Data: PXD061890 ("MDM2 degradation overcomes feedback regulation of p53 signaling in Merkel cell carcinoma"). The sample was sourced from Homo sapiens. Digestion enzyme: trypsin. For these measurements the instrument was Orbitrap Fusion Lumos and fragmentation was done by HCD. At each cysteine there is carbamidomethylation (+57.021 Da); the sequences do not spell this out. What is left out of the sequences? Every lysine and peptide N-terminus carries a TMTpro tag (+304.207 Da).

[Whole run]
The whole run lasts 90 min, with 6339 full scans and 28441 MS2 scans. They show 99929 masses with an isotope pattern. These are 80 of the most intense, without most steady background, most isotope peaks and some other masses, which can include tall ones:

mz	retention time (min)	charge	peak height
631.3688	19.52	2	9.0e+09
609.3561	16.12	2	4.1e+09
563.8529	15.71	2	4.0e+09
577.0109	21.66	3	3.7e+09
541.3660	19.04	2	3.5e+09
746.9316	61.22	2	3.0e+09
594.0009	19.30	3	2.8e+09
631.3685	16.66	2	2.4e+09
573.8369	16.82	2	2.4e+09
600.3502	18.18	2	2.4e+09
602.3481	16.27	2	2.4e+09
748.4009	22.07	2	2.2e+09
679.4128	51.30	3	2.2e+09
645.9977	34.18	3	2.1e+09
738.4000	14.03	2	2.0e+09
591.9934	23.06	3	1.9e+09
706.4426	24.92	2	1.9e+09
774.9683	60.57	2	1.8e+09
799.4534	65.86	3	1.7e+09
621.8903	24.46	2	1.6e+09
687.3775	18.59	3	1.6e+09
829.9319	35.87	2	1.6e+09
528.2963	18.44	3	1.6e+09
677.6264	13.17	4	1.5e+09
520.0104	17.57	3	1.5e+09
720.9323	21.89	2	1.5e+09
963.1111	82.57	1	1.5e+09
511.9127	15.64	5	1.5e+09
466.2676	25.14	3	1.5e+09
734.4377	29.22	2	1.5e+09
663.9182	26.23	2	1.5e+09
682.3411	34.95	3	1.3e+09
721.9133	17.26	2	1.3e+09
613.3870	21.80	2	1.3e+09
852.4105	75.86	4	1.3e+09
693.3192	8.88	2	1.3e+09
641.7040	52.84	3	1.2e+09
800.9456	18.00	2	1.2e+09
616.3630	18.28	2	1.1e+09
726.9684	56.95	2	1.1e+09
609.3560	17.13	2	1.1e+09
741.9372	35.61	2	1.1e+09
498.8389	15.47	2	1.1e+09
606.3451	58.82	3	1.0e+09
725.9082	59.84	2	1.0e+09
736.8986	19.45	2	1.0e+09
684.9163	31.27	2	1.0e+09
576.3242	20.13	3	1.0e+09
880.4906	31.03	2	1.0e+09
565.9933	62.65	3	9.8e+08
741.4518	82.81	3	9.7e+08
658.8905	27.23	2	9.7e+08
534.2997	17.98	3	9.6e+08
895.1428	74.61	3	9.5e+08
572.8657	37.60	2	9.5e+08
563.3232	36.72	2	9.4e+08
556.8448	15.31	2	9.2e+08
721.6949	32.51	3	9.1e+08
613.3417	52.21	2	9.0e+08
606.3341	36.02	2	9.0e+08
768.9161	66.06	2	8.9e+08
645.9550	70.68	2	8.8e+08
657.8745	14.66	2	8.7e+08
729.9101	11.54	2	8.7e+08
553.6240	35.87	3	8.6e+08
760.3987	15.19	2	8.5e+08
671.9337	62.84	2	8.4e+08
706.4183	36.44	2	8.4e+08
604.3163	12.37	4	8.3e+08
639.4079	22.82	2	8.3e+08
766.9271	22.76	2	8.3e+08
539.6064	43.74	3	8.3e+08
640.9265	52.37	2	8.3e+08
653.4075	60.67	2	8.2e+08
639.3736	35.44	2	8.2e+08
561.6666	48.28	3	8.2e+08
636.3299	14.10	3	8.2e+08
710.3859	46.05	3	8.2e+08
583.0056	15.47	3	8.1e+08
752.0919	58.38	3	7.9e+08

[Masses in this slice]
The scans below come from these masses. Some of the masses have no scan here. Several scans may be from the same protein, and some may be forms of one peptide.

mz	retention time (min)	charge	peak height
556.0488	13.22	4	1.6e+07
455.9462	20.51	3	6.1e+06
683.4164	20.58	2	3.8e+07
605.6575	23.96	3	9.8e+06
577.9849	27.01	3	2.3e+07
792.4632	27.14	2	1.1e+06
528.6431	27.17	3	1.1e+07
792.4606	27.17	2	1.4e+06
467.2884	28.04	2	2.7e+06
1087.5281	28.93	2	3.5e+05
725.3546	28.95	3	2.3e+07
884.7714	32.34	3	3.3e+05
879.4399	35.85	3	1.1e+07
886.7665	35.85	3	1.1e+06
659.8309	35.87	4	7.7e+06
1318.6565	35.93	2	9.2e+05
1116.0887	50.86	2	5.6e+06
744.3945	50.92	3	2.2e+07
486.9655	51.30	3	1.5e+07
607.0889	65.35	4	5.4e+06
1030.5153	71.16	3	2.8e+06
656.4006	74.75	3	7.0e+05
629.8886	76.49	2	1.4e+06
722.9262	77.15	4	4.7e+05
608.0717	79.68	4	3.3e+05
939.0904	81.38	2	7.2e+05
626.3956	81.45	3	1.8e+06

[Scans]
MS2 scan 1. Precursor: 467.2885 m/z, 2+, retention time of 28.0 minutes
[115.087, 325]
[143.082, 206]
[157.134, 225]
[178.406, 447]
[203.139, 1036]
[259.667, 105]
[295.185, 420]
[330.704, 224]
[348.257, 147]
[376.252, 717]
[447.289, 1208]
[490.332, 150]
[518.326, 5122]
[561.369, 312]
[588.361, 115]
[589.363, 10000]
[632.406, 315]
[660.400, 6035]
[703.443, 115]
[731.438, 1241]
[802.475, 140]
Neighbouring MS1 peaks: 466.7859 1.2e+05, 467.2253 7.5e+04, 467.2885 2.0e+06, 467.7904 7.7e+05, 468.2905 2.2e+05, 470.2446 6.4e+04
Peak annotations: y2 = 203.139, b1 = 376.252, b2 = 447.289, b3 = 518.326, b4 = 589.363, b5 = 660.400, b6 = 731.438, b7 = 802.475, a1 = 348.257, a3 = 490.332, a4 = 561.369, a5 = 632.406, a6 = 703.443, int(AA-CO) = 115.087, int(AA) = 143.082
Possible sequences:
* AAAAAAAL: very strong, 98%

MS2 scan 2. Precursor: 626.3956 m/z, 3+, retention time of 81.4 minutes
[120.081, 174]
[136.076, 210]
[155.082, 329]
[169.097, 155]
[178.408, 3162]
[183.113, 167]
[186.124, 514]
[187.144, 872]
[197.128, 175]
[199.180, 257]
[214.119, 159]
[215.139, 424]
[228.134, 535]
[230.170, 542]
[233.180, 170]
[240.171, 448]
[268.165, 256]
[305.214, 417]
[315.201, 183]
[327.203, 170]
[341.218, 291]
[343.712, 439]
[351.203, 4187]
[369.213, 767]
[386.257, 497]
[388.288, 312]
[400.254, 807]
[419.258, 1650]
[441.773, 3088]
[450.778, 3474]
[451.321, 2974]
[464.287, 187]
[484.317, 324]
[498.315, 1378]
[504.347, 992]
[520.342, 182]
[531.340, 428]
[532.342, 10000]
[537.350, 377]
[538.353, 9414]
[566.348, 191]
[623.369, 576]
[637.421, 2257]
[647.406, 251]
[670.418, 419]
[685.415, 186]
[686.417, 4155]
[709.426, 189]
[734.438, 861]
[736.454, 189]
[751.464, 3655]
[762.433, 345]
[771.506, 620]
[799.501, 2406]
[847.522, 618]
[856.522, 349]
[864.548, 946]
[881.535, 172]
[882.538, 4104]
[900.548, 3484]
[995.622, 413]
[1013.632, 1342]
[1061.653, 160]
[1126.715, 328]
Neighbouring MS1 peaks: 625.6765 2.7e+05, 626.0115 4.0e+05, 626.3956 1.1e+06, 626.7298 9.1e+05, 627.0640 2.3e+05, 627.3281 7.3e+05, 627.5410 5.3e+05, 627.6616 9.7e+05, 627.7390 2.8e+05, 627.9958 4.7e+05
Peak annotations: y1 = 451.321, y2 = 538.353, y3 = 637.421, y4 = 751.464, y5 = 864.548, b1 = 419.258, b2 = 532.342, b4 = 686.417, b5 = 799.501, b6 = 900.548, b7 = 1013.632, b8 = 1126.715, y2-H2O = 520.342, y4-NH3 = 734.438, y5-NH3 = 847.522, y7-NH3 = 1061.653, b6-H2O = 882.538, b7-H2O = 995.622, a2 = 504.347, a5 = 771.506, int(PG) = 155.082, int(NV-CO) = 186.124, int(IT-CO) = 187.144, int(IT-H2O) = 197.128, int(NV) = 214.119, int(IT) = 215.139, int(LN) = 228.134, int(IPG) = 268.165, int(LNV) = 327.203, int(LLN) = 341.218, int(PGIT) = 369.213, tag ion = 305.214
Possible sequences:
* NIPGITLLNVSK: very strong, 99%

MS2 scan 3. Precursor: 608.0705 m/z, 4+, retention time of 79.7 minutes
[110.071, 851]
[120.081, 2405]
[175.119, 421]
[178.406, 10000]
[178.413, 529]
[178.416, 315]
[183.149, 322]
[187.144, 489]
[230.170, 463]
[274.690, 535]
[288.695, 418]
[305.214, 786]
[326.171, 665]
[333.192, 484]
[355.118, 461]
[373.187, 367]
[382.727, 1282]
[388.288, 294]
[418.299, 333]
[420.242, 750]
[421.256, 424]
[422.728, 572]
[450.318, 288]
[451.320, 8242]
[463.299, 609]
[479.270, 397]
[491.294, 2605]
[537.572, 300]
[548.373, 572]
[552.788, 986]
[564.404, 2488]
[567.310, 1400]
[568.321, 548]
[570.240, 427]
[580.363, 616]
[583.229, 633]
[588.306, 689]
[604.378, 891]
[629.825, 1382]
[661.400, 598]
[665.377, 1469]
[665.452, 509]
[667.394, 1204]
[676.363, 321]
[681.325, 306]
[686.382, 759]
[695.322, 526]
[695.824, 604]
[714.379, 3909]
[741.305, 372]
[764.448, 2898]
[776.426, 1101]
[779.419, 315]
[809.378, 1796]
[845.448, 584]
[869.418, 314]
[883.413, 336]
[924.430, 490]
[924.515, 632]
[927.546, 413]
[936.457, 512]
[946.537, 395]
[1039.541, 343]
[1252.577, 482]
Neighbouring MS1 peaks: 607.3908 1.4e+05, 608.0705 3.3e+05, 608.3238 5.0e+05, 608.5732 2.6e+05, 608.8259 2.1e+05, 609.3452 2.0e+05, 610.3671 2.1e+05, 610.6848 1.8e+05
Peak annotations: y1 = 175.119, y3 = 421.256, y4 = 568.321, y5 = 665.377, y5²⁺ = 333.192, y6 = 779.419, b1 = 420.242, b5²⁺ = 422.728, b6²⁺ = 479.270, b7²⁺ = 552.788, b8²⁺ = 588.306, y8-NH3 = 936.457, b9-H2O²⁺ = 629.825, imm. H = 110.071, imm. F = 120.081, tag ion = 305.214
Possible sequences:
* DSLHSLM[+15.9949]ATLSSSNPFFVR: strong, 90%

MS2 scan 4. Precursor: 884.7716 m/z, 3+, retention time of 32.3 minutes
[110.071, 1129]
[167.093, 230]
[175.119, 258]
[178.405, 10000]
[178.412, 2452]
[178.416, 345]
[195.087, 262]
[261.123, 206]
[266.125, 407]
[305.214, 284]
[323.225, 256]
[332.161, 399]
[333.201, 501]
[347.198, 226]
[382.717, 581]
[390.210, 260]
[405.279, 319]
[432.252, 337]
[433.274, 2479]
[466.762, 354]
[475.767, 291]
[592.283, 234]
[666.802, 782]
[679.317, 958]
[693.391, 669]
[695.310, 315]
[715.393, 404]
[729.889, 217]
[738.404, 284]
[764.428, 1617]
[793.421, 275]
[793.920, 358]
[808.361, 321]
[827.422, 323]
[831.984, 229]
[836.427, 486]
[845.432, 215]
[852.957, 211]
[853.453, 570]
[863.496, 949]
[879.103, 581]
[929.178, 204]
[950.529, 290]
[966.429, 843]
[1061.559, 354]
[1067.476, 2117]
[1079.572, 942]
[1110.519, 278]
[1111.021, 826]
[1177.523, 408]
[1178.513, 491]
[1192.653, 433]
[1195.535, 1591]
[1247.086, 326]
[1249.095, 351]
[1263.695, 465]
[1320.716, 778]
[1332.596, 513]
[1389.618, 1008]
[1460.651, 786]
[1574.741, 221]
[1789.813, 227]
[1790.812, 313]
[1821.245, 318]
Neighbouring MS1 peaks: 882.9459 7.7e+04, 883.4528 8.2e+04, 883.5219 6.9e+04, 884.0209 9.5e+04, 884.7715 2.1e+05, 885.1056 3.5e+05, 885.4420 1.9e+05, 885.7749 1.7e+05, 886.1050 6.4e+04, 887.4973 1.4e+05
Peak annotations: y1 = 175.119, y4 = 390.210, y5 = 592.283, y6 = 679.317, y7 = 808.361, y9 = 966.429, y10 = 1067.476, y11 = 1195.535, y12 = 1332.596, y12²⁺ = 666.802, y13 = 1389.618, y13²⁺ = 695.310, y14 = 1460.651, y17 = 1789.813, y21²⁺ = 1110.519, b1 = 433.274, b3 = 693.391, b4 = 764.428, b5 = 863.496, b6 = 950.529, b7 = 1079.572, b8 = 1192.653, b9 = 1263.695, b10 = 1320.716, b12²⁺ = 793.421, y11-H2O = 1177.523, y11-NH3 = 1178.513, b7-H2O = 1061.559, a1 = 405.279, parent-NH3³⁺ = 879.103, int(GH-CO) = 167.093, int(GH) = 195.087, int(PY) = 261.123, int(HQ) = 266.125, int(PYA) = 332.161, imm. H = 110.071, tag ion = 305.214, b12²⁺ isotope = 793.920, y17 isotope = 1790.812
Possible sequences:
* QPYAVSELAGHQTSAESW[+15.9949]GTGR: strong, 90%

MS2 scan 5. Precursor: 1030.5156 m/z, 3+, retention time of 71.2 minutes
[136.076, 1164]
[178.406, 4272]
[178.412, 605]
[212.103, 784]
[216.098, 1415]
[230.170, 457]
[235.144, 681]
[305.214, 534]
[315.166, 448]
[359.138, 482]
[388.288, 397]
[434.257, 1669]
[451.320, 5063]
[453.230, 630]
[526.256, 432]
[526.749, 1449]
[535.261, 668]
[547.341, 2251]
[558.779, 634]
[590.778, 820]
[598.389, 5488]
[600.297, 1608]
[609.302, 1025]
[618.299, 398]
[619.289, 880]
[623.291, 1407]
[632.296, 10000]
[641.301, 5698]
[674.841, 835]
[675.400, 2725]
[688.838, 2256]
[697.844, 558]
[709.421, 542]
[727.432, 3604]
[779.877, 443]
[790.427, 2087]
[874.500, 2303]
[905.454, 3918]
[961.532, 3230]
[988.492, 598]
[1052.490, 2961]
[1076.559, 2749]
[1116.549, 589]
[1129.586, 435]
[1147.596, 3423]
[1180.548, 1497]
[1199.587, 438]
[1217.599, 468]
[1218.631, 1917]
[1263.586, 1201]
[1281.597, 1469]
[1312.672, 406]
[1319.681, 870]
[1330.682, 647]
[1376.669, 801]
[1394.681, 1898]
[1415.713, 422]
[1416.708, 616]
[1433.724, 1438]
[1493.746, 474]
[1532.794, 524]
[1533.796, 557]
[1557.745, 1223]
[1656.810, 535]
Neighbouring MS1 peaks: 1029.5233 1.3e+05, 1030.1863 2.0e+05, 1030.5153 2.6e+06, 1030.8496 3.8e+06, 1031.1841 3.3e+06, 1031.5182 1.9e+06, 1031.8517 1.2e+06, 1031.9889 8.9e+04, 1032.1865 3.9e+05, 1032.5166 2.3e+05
Peak annotations: y1 = 451.320, y2 = 598.389, y3 = 727.432, y4 = 874.500, y5 = 961.532, y6 = 1076.559, y7 = 1147.596, y8 = 1218.631, y9 = 1319.681, y10 = 1433.724, y11 = 1532.794, b1 = 434.257, b2 = 547.341, b3 = 675.400, b4 = 790.427, b5 = 905.454, b6 = 1052.490, b7 = 1180.548, b8 = 1281.597, b9 = 1394.681, b10 = 1557.745, b11 = 1656.810, y3-H2O = 709.421, y7-H2O = 1129.586, y10-H2O = 1415.713, y10-NH3 = 1416.708, b6-CH4SO = 988.492, b7-CH4SO = 1116.549, b8-CH4SO = 1217.599, b8-H2O = 1263.586, b9-CH4SO = 1330.682, b9-H2O = 1376.669, b10-CH4SO = 1493.746, int(NT) = 216.098, int(VNT) = 315.166, imm. Y = 136.076, tag ion = 305.214, y11 isotope = 1533.796
Possible sequences:
* EIQDDM[+15.9949]QTLYVNTAADSFEFK: very strong, 99%

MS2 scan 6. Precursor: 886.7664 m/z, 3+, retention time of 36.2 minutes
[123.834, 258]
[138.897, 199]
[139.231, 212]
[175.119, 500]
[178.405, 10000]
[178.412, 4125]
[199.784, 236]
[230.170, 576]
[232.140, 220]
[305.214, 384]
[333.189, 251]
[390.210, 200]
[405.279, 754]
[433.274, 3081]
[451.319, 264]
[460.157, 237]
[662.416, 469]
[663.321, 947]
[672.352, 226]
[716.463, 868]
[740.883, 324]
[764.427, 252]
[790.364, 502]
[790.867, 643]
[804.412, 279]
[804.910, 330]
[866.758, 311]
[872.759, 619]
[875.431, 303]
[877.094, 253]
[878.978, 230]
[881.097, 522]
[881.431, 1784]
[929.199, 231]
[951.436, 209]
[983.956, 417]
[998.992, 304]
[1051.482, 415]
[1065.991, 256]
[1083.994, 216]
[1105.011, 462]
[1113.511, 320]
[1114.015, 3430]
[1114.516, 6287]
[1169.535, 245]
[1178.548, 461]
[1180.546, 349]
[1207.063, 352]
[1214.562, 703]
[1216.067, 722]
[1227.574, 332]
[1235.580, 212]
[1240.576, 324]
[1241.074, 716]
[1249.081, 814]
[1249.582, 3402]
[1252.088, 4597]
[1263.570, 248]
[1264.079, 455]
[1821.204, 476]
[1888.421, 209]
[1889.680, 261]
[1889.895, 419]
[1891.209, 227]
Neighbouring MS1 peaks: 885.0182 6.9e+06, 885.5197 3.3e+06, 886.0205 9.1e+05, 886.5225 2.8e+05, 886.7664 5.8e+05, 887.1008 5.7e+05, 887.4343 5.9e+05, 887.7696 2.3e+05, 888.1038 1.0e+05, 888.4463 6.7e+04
Peak annotations: y1 = 175.119, y2 = 232.140, y3 = 333.189, y4 = 390.210, y6 = 663.321, y10 = 1051.482, y21²⁺ = 1113.511, b1 = 433.274, b4 = 764.427, b12²⁺ = 804.412, a1 = 405.279, parent-NH3³⁺ = 881.097, tag ion = 305.214, b12²⁺ isotope = 804.910
Possible sequences:
* QPYAVSELAGHQTSAESWGTGR, carrying a sodium ion in place of a proton (+21.982 Da) at an undetermined site: weak, 40%

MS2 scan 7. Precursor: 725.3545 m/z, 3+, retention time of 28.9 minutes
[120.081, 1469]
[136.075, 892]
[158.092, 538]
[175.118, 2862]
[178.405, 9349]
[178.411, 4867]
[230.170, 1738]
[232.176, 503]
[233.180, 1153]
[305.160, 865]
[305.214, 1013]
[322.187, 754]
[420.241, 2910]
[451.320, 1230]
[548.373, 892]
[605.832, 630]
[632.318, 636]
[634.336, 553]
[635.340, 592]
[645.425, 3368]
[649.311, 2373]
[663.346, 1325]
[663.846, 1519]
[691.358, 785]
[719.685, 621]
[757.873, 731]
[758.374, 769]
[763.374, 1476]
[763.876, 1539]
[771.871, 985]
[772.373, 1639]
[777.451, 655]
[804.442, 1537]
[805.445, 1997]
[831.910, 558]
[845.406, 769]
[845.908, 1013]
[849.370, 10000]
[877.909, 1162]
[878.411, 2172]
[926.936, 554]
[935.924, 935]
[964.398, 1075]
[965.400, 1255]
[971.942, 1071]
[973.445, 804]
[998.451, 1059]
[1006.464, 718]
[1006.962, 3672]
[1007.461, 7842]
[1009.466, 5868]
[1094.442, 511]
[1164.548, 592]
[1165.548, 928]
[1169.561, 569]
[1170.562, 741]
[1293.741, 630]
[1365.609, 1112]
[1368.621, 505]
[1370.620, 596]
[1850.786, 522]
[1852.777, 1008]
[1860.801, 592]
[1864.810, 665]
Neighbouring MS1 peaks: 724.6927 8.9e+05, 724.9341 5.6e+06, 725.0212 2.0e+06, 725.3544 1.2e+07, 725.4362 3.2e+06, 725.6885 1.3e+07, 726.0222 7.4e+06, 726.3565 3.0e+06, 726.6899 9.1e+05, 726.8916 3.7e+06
Peak annotations: y1 = 175.118, y2 = 322.187, y4 = 632.318, y6 = 849.370, y7 = 964.398, y9²⁺ = 763.374, y11²⁺ = 877.909, b1 = 420.241, b3 = 649.311, b5²⁺ = 605.832, b6²⁺ = 663.346, b8²⁺ = 771.871, b9²⁺ = 845.406, b10²⁺ = 926.936, y1-NH3 = 158.092, y2-NH3 = 305.160, imm. F = 120.081, imm. Y = 136.075, tag ion = 305.214, b6²⁺ isotope = 663.846, y9²⁺ isotope = 763.876, b8²⁺ isotope = 772.373, b9²⁺ isotope = 845.908, y11²⁺ isotope = 878.411, y7 isotope = 965.400
Possible sequences:
* DNDKEDGCFYFR: very strong, 99%

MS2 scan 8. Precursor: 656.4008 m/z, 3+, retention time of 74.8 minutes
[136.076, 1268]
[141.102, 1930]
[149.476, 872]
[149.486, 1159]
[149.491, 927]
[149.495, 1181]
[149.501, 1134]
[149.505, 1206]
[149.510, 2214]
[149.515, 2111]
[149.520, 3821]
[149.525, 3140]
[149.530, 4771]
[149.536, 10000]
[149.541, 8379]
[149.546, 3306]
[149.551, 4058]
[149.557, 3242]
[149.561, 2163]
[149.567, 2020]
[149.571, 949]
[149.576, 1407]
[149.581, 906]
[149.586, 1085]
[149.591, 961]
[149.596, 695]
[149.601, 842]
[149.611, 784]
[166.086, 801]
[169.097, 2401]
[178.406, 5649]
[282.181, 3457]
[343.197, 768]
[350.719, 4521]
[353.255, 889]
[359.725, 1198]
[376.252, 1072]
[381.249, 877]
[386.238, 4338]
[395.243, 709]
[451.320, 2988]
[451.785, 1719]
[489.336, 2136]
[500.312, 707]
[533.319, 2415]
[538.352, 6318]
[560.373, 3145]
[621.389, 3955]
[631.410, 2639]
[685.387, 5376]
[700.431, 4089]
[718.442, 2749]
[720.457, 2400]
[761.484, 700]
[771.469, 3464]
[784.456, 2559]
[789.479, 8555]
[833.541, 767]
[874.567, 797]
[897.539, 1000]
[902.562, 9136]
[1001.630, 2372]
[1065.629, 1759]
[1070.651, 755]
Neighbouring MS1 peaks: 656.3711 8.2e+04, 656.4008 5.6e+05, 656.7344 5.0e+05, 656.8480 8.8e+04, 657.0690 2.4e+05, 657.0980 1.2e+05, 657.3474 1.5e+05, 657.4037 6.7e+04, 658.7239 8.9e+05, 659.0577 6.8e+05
Peak annotations: y1 = 451.320, y2 = 538.352, y3 = 685.387, y3²⁺ = 343.197, y4 = 784.456, y5 = 897.539, y7 = 1065.629, y7²⁺ = 533.319, b1 = 376.252, b2 = 489.336, b3 = 560.373, b4 = 631.410, b5 = 718.442, b6 = 789.479, b7 = 902.562, b9 = 1070.651, y3-CH4SO = 621.389, y4-CH4SO = 720.457, y5-CH4SO = 833.541, y7-CH4SO = 1001.630, b5-H2O = 700.431, b6-H2O = 771.469, a6 = 761.484, a7 = 874.567, int(ALP) = 282.181, int(PALV) = 381.249
Possible sequences:
* ALAASALPALVM[+15.9949]SK: very strong, 99%

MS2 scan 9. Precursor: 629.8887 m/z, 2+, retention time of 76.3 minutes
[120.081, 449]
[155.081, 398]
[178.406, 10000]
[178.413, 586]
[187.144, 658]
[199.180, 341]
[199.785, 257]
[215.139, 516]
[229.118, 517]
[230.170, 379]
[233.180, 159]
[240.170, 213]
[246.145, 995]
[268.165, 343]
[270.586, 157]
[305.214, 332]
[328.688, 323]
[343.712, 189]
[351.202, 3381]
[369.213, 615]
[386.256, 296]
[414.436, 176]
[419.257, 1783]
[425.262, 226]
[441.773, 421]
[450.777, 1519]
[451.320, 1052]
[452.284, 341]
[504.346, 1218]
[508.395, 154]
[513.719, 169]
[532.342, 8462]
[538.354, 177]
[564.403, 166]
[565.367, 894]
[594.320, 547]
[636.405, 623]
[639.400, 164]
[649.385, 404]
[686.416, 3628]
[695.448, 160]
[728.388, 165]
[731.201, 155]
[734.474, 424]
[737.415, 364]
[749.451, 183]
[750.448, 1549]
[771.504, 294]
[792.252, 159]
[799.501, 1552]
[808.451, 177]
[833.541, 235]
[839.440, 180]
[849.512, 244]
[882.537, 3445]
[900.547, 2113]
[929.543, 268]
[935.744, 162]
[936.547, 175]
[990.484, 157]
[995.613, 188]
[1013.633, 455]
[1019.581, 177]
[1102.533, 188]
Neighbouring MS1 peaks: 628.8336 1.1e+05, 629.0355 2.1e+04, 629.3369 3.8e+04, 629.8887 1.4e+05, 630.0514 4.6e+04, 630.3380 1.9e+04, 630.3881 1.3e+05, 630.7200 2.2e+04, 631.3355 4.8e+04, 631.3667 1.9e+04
Against scan 2, this peptide measures about 618.40 Da lighter. The peaks in common include that scan's b1, b2, b4, b5, b6 and b7. Shifted by that mass: scan 2's y5 to 246.145 (y2 here).
Peak annotations: y2 = 246.145, b1 = 419.257, b2 = 532.342, b4 = 686.416, b5 = 799.501, b6 = 900.547, b7 = 1013.633, y2-NH3 = 229.118, b6-H2O = 882.537, b7-H2O = 995.613, a2 = 504.346, a5 = 771.504, int(PG) = 155.081, int(IT-CO) = 187.144, int(IT) = 215.139, int(IPG) = 268.165, int(PGIT) = 369.213, tag ion = 305.214
Possible sequences:
* NIPGITLLN: very strong, 99%

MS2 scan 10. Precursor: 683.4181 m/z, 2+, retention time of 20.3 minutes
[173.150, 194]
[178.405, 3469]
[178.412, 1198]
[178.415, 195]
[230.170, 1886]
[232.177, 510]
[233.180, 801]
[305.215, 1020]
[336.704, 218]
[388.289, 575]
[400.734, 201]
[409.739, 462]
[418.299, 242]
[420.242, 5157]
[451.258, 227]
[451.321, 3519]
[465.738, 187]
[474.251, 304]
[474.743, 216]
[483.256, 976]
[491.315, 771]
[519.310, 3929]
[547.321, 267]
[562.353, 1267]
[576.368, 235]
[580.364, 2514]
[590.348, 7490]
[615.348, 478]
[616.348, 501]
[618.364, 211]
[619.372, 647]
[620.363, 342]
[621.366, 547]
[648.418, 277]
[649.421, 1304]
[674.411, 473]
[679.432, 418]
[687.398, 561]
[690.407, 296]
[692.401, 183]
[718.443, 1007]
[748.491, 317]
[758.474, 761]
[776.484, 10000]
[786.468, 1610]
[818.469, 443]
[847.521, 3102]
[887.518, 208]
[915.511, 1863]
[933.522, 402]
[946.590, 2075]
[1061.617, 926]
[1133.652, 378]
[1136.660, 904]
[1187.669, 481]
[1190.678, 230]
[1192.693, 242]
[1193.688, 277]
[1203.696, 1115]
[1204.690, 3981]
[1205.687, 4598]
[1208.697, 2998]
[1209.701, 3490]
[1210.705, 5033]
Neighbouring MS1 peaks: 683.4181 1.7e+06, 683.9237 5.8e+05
Peak annotations: y1 = 451.321, y2 = 580.364, y3 = 679.432, y4 = 776.484, y5 = 847.521, y6 = 946.590, b1 = 420.242, b2 = 519.310, b3 = 590.348, b4 = 687.398, b5 = 786.468, b6 = 915.511, y4-H2O = 758.474, a2 = 491.315, a3 = 562.353, a6 = 887.518, parent-H2O²⁺ = 674.411, tag ion = 305.215
Possible sequences:
* DVAPVEK: very strong, 99%

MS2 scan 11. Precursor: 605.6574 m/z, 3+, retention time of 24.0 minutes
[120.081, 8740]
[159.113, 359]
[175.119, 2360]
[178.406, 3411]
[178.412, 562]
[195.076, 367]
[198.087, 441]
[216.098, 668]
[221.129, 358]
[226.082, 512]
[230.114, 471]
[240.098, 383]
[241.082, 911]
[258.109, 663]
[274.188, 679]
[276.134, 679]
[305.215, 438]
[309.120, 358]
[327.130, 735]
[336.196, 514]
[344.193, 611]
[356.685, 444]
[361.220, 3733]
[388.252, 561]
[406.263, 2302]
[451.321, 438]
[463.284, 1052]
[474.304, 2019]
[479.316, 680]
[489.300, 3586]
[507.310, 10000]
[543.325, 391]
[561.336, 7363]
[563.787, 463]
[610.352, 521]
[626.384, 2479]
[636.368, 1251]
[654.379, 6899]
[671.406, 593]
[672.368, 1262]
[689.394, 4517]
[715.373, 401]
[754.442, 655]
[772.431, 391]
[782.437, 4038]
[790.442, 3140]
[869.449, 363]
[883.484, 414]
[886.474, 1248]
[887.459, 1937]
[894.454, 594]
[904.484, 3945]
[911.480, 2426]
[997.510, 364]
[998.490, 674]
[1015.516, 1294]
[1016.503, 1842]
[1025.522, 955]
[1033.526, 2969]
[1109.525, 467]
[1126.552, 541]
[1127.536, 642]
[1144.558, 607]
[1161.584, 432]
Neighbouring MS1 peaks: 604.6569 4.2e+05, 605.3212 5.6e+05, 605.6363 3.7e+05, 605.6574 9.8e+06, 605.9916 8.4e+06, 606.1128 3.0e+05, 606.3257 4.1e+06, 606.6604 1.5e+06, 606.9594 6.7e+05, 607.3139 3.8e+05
Peak annotations: y1 = 175.119, y2 = 274.188, y3 = 361.220, y4 = 474.304, y5 = 561.336, y6 = 689.394, y7 = 790.442, y8 = 904.484, y9 = 1033.526, y10 = 1161.584, b1 = 406.263, b2 = 507.310, b3 = 654.379, b4 = 782.437, b5 = 911.480, b6 = 1025.522, y3-NH3 = 344.193, y5-H2O = 543.325, y6-NH3 = 672.368, y6-H2O²⁺ = 336.196, y7-H2O = 772.431, y8-H2O = 886.474, y8-NH3 = 887.459, y9-H2O = 1015.516, y9-NH3 = 1016.503, y10-NH3 = 1144.558, b2-H2O = 489.300, b3-H2O = 636.368, b5-NH3 = 894.454, a2 = 479.316, a3 = 626.384, a4 = 754.442, a5 = 883.484, int(NT-H2O) = 198.087, int(NT) = 216.098, int(TQ) = 230.114, int(QE-H2O) = 240.098, int(QE) = 258.109, int(FQ) = 276.134, imm. F = 120.081, tag ion = 305.215
Possible sequences:
* TTFQENTQSISVR: very strong, 99%

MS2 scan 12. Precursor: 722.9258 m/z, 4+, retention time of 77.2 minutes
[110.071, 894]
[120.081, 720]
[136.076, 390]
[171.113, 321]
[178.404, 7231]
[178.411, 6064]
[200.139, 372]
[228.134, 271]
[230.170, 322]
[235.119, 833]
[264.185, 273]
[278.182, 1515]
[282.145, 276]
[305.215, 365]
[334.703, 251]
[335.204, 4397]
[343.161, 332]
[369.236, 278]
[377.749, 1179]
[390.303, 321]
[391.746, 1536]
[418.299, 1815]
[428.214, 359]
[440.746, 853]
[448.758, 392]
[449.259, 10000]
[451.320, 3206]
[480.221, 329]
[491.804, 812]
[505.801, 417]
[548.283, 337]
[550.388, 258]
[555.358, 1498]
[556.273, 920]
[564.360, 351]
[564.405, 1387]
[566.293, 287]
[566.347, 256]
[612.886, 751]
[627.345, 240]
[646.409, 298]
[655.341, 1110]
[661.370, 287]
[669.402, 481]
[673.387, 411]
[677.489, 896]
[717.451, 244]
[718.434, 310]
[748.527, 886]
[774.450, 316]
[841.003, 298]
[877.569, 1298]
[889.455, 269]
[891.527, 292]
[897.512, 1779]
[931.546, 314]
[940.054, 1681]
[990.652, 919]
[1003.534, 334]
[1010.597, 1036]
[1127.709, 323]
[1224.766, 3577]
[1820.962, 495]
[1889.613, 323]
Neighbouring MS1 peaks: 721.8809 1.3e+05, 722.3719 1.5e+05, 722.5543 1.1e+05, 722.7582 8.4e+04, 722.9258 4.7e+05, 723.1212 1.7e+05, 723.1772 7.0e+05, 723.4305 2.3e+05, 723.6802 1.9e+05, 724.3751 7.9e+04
Peak annotations: y1 = 451.320, y2 = 564.405, y3 = 677.489, y4 = 748.527, y5 = 877.569, y6 = 990.652, y7 = 1127.709, y7²⁺ = 564.360, y8 = 1224.766, y8²⁺ = 612.886, y12²⁺ = 841.003, y13²⁺ = 891.527, y14²⁺ = 940.054, b1 = 418.299, b2 = 555.358, b2²⁺ = 278.182, b3 = 669.402, b3²⁺ = 335.204, b4²⁺ = 391.746, b5 = 897.512, b5²⁺ = 449.259, b6 = 1010.597, b6²⁺ = 505.801, y10-H2O²⁺ = 717.451, y14-NH3²⁺ = 931.546, b5-NH3²⁺ = 440.746, a1 = 390.303, int(NI-CO) = 200.139, int(NI) = 228.134, int(PH) = 235.119, int(NID) = 343.161, int(PTTQ) = 428.214, int(HNID) = 480.221, int(PHIEA) = 548.283, int(PTTQQ) = 556.273, int(PTTQQV) = 655.341, int(PHIEAL) = 661.370, imm. H = 110.071, tag ion = 305.215
Possible sequences:
* IHNIDIPTTQQVPHIEALLK: very strong, 99%

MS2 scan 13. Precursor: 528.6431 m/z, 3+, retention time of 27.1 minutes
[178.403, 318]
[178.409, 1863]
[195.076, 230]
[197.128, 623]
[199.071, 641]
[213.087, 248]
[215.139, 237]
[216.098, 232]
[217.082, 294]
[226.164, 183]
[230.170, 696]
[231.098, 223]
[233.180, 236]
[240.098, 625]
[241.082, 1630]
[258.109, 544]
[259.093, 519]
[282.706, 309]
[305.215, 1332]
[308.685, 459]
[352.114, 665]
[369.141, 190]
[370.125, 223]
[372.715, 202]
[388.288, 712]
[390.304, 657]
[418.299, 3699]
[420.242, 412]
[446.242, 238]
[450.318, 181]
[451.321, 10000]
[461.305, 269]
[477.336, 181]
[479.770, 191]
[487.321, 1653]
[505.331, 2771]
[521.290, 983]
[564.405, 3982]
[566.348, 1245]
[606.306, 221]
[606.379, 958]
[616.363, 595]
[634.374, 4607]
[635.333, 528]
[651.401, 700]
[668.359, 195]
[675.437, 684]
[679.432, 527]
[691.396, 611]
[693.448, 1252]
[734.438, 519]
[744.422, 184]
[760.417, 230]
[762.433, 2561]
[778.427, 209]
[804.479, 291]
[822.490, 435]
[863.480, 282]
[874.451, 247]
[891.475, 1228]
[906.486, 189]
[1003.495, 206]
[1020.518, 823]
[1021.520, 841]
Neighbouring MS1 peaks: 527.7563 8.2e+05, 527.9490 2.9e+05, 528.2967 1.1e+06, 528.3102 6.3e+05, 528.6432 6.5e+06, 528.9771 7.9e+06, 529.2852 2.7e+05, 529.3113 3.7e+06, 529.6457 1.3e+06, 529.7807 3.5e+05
Peak annotations: y1 = 451.321, y1²⁺ = 226.164, y2 = 564.405, y2²⁺ = 282.706, y3 = 693.448, y4 = 822.490, b1 = 418.299, b2 = 505.331, b3 = 634.374, b4 = 762.433, b5 = 891.475, b6 = 1020.518, y3-H2O = 675.437, y4-H2O = 804.479, b2-H2O = 487.321, b3-H2O = 616.363, b4-H2O = 744.422, b5-NH3 = 874.451, b6-NH3 = 1003.495, a1 = 390.304, a2 = 477.336, a3 = 606.379, a4 = 734.438, a5 = 863.480, int(SE-H2O) = 199.071, int(SE) = 217.082, int(EE-CO) = 231.098, int(EQ-H2O) = 240.098, int(EE-H2O) = 241.082, int(EQ) = 258.109, int(EE) = 259.093, tag ion = 305.215, b6 isotope = 1021.520
Possible sequences:
* LSEQEELK: very strong, 99%

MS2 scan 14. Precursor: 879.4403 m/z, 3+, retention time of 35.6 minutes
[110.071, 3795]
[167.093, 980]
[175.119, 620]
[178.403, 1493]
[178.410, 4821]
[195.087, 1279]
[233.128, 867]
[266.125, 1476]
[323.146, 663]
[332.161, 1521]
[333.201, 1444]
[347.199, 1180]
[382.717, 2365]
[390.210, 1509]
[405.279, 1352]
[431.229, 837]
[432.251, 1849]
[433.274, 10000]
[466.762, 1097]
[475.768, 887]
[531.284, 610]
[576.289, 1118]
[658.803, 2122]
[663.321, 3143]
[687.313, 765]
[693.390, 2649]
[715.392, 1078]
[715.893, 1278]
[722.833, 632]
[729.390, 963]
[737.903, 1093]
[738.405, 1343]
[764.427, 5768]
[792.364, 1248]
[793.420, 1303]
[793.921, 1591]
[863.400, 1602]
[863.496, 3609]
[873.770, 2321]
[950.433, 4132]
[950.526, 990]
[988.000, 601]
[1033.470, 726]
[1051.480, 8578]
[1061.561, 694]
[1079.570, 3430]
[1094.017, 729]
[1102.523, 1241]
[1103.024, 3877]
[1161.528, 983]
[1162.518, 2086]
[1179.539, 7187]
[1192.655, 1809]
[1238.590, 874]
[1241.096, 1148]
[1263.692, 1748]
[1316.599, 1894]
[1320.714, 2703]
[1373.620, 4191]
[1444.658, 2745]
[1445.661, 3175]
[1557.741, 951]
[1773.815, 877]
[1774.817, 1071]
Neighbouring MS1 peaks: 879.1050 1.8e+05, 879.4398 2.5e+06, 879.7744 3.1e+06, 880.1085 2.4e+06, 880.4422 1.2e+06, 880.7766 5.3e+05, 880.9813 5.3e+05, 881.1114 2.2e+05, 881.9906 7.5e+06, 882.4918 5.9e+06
Compared with scan 4, the neutral mass is about 15.99 Da lighter. Shared peaks include that scan's b6, b7, b8, b9, b10, b12²⁺, y1 and y4. Shifted by that mass: scan 4's y5 to 576.289, y6 to 663.321, y7 to 792.364, y9 to 950.433, y10 to 1051.480.
Peak annotations: y1 = 175.119, y4 = 390.210, y5 = 576.289, y6 = 663.321, y6²⁺ = 332.161, y7 = 792.364, y8 = 863.400, y9 = 950.433, y10 = 1051.480, y11 = 1179.539, y12 = 1316.599, y12²⁺ = 658.803, y13 = 1373.620, y13²⁺ = 687.313, y14 = 1444.658, y14²⁺ = 722.833, y15 = 1557.741, y17 = 1773.815, y21²⁺ = 1102.523, b1 = 433.274, b3 = 693.390, b4 = 764.427, b5 = 863.496, b6 = 950.526, b7 = 1079.570, b8 = 1192.655, b9 = 1263.692, b10 = 1320.714, b11²⁺ = 729.390, b12²⁺ = 793.420, y10-H2O = 1033.470, y11-H2O = 1161.528, y11-NH3 = 1162.518, y21-NH3²⁺ = 1094.017, b7-H2O = 1061.561, a1 = 405.279, parent-NH3³⁺ = 873.770, int(GH-CO) = 167.093, int(GH) = 195.087, int(HQ) = 266.125, int(GHQ) = 323.146, int(PYAV) = 431.229, imm. H = 110.071, b12²⁺ isotope = 793.921, y14 isotope = 1445.661, y17 isotope = 1774.817
Possible sequences:
* QPYAVSELAGHQTSAESWGTGR: very strong, 99%

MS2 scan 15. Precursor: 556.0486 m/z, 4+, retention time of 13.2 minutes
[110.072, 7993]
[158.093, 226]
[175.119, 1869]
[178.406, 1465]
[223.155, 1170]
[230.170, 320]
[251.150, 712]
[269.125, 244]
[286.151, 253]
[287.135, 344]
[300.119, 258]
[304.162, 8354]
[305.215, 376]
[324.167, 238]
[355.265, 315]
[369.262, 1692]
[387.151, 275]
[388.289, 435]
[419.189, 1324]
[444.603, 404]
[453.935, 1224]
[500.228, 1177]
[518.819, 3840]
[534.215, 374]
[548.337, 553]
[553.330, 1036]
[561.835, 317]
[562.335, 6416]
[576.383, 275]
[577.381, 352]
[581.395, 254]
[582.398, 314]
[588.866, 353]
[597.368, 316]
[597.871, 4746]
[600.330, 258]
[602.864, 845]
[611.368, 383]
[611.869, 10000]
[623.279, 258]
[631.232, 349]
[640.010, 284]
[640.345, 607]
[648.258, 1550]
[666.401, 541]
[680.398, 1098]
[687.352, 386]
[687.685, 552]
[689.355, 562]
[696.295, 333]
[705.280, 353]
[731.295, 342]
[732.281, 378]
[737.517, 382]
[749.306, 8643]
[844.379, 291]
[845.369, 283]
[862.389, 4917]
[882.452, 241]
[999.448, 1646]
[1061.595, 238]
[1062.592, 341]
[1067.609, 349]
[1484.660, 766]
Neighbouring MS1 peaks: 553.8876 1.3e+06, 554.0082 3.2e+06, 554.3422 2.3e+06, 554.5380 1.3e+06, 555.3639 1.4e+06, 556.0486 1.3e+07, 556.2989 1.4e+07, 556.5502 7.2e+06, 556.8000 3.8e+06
Peak annotations: y1 = 175.119, y2 = 304.162, y3 = 419.189, y4 = 534.215, y5 = 648.258, y6 = 749.306, y7 = 862.389, y8 = 999.448, y8²⁺ = 500.228, y13 = 1484.660, b1 = 737.517, b1²⁺ = 369.262, b4²⁺ = 518.819, b5²⁺ = 562.335, b6²⁺ = 611.869, b7²⁺ = 680.398, b7³⁺ = 453.935, b12³⁺ = 640.010, y1-NH3 = 158.093, y2-H2O = 286.151, y2-NH3 = 287.135, y5-NH3 = 631.232, y6-H2O = 731.295, y6-NH3 = 732.281, y7-H2O = 844.379, y7-NH3 = 845.369, b5-H2O²⁺ = 553.330, b6-H2O²⁺ = 602.864, int(HI-CO) = 223.155, int(HI) = 251.150, int(PSD) = 300.119, int(SVH) = 324.167, int(PSDS) = 387.151, int(PSDSVH) = 623.279, imm. H = 110.072, tag ion = 305.215, b12³⁺ isotope = 640.345
Possible sequences:
* KPSDSVHITNDDER: very strong, 99%

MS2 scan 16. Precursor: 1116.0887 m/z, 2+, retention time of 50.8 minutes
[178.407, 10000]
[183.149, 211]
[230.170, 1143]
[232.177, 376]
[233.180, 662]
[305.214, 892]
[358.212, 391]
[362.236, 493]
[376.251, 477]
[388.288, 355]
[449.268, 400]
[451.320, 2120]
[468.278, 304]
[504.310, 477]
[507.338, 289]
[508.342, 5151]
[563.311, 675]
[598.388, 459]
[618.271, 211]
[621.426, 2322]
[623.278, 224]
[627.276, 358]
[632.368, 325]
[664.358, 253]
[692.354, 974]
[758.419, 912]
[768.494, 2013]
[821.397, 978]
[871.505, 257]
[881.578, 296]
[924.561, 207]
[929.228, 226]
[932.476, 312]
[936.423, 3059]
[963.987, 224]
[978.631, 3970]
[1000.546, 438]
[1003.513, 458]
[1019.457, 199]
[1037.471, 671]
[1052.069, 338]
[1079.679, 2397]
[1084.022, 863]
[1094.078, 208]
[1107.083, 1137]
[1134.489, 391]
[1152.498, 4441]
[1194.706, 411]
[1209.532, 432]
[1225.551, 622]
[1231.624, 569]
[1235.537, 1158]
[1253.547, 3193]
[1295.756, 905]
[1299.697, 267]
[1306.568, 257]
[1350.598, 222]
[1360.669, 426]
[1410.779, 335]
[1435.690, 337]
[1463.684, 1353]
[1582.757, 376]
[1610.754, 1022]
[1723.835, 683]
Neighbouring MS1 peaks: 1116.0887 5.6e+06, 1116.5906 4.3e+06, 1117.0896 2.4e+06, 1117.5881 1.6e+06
Peak annotations: y1 = 451.320, y2 = 508.342, y3 = 621.426, y4 = 768.494, y5 = 881.578, y6 = 978.631, y7 = 1079.679, y8 = 1194.706, y9 = 1295.756, y10 = 1410.779, b1 = 362.236, b2 = 449.268, b3 = 563.311, b4 = 692.354, b5 = 821.397, b6 = 936.423, b7 = 1037.471, b8 = 1152.498, b9 = 1253.547, b10 = 1350.598, b11 = 1463.684, b12 = 1610.754, b13 = 1723.835, b7-H2O = 1019.457, b8-H2O = 1134.489, b9-H2O = 1235.537, a4 = 664.358, a9 = 1225.551, a11 = 1435.690, a12 = 1582.757, parent-H2O²⁺ = 1107.083, int(PLF) = 358.212, tag ion = 305.214
Possible sequences:
* GSNEEDTDTPLFIGK: very strong, 99%

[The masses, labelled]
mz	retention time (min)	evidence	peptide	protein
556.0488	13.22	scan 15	KPSDSVHITNDDER	SMCHD1
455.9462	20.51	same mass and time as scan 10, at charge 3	DVAPVEK	SMCHD1
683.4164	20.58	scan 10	DVAPVEK	SMCHD1
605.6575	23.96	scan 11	TTFQENTQSISVR	SMCHD1
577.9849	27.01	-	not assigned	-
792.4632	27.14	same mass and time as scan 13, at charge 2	LSEQEELK	SMCHD1
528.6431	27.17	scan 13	LSEQEELK	SMCHD1
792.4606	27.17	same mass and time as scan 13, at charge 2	LSEQEELK	SMCHD1
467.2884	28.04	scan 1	AAAAAAAL	RPL4 (or a close relative)
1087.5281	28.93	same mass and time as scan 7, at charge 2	DNDKEDGCFYFR	SMCHD1
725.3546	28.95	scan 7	DNDKEDGCFYFR	SMCHD1
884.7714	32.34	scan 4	QPYAVSELAGHQTSAESW[+15.9949]GTGR	RPL4
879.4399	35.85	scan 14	QPYAVSELAGHQTSAESWGTGR	RPL4
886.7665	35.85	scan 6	QPYAVSELAGHQTSAESWGTGR, carrying a sodium ion in place of a proton (+21.982 Da) at an undetermined site (only a guess)	RPL4, if the peptide is right
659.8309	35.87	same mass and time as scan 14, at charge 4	QPYAVSELAGHQTSAESWGTGR	RPL4
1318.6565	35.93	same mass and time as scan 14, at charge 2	QPYAVSELAGHQTSAESWGTGR	RPL4
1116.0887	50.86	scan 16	GSNEEDTDTPLFIGK	SMCHD1
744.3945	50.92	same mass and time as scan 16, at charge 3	GSNEEDTDTPLFIGK	SMCHD1
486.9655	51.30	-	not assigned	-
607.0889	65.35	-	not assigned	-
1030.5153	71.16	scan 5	EIQDDM[+15.9949]QTLYVNTAADSFEFK	SMCHD1
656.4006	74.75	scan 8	ALAASALPALVM[+15.9949]SK	RPL4
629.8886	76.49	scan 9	NIPGITLLN	RPL4
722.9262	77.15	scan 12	IHNIDIPTTQQVPHIEALLK	SMCHD1
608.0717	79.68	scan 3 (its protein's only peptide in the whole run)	DSLHSLM[+15.9949]ATLSSSNPFFVR	MYO10 (rests on one peptide)
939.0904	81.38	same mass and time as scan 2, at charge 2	NIPGITLLNVSK	RPL4
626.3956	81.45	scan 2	NIPGITLLNVSK	RPL4

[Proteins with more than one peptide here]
- Scans 1, 2, 4, 8, 9 and 14: 5 peptides of Large ribosomal subunit protein uL4 (RPL4, P36578). These scans cover residues 50-71, 127-140, 223-234 and 354-361 of its 427 residues. 1 of the peptides could also come from a close relative. Scan 6 may belong here too.
- Scans 5, 7, 10, 11, 12, 13, 15 and 16: 8 peptides of Structural maintenance of chromosomes flexible hinge domain-containing protein 1 (SMCHD1, A6NHR9). These scans cover residues 291-304, 394-414, 1020-1026, 1208-1220, 1438-1449, 1543-1557, 1674-1693 and 1696-1703 of its 2005 residues.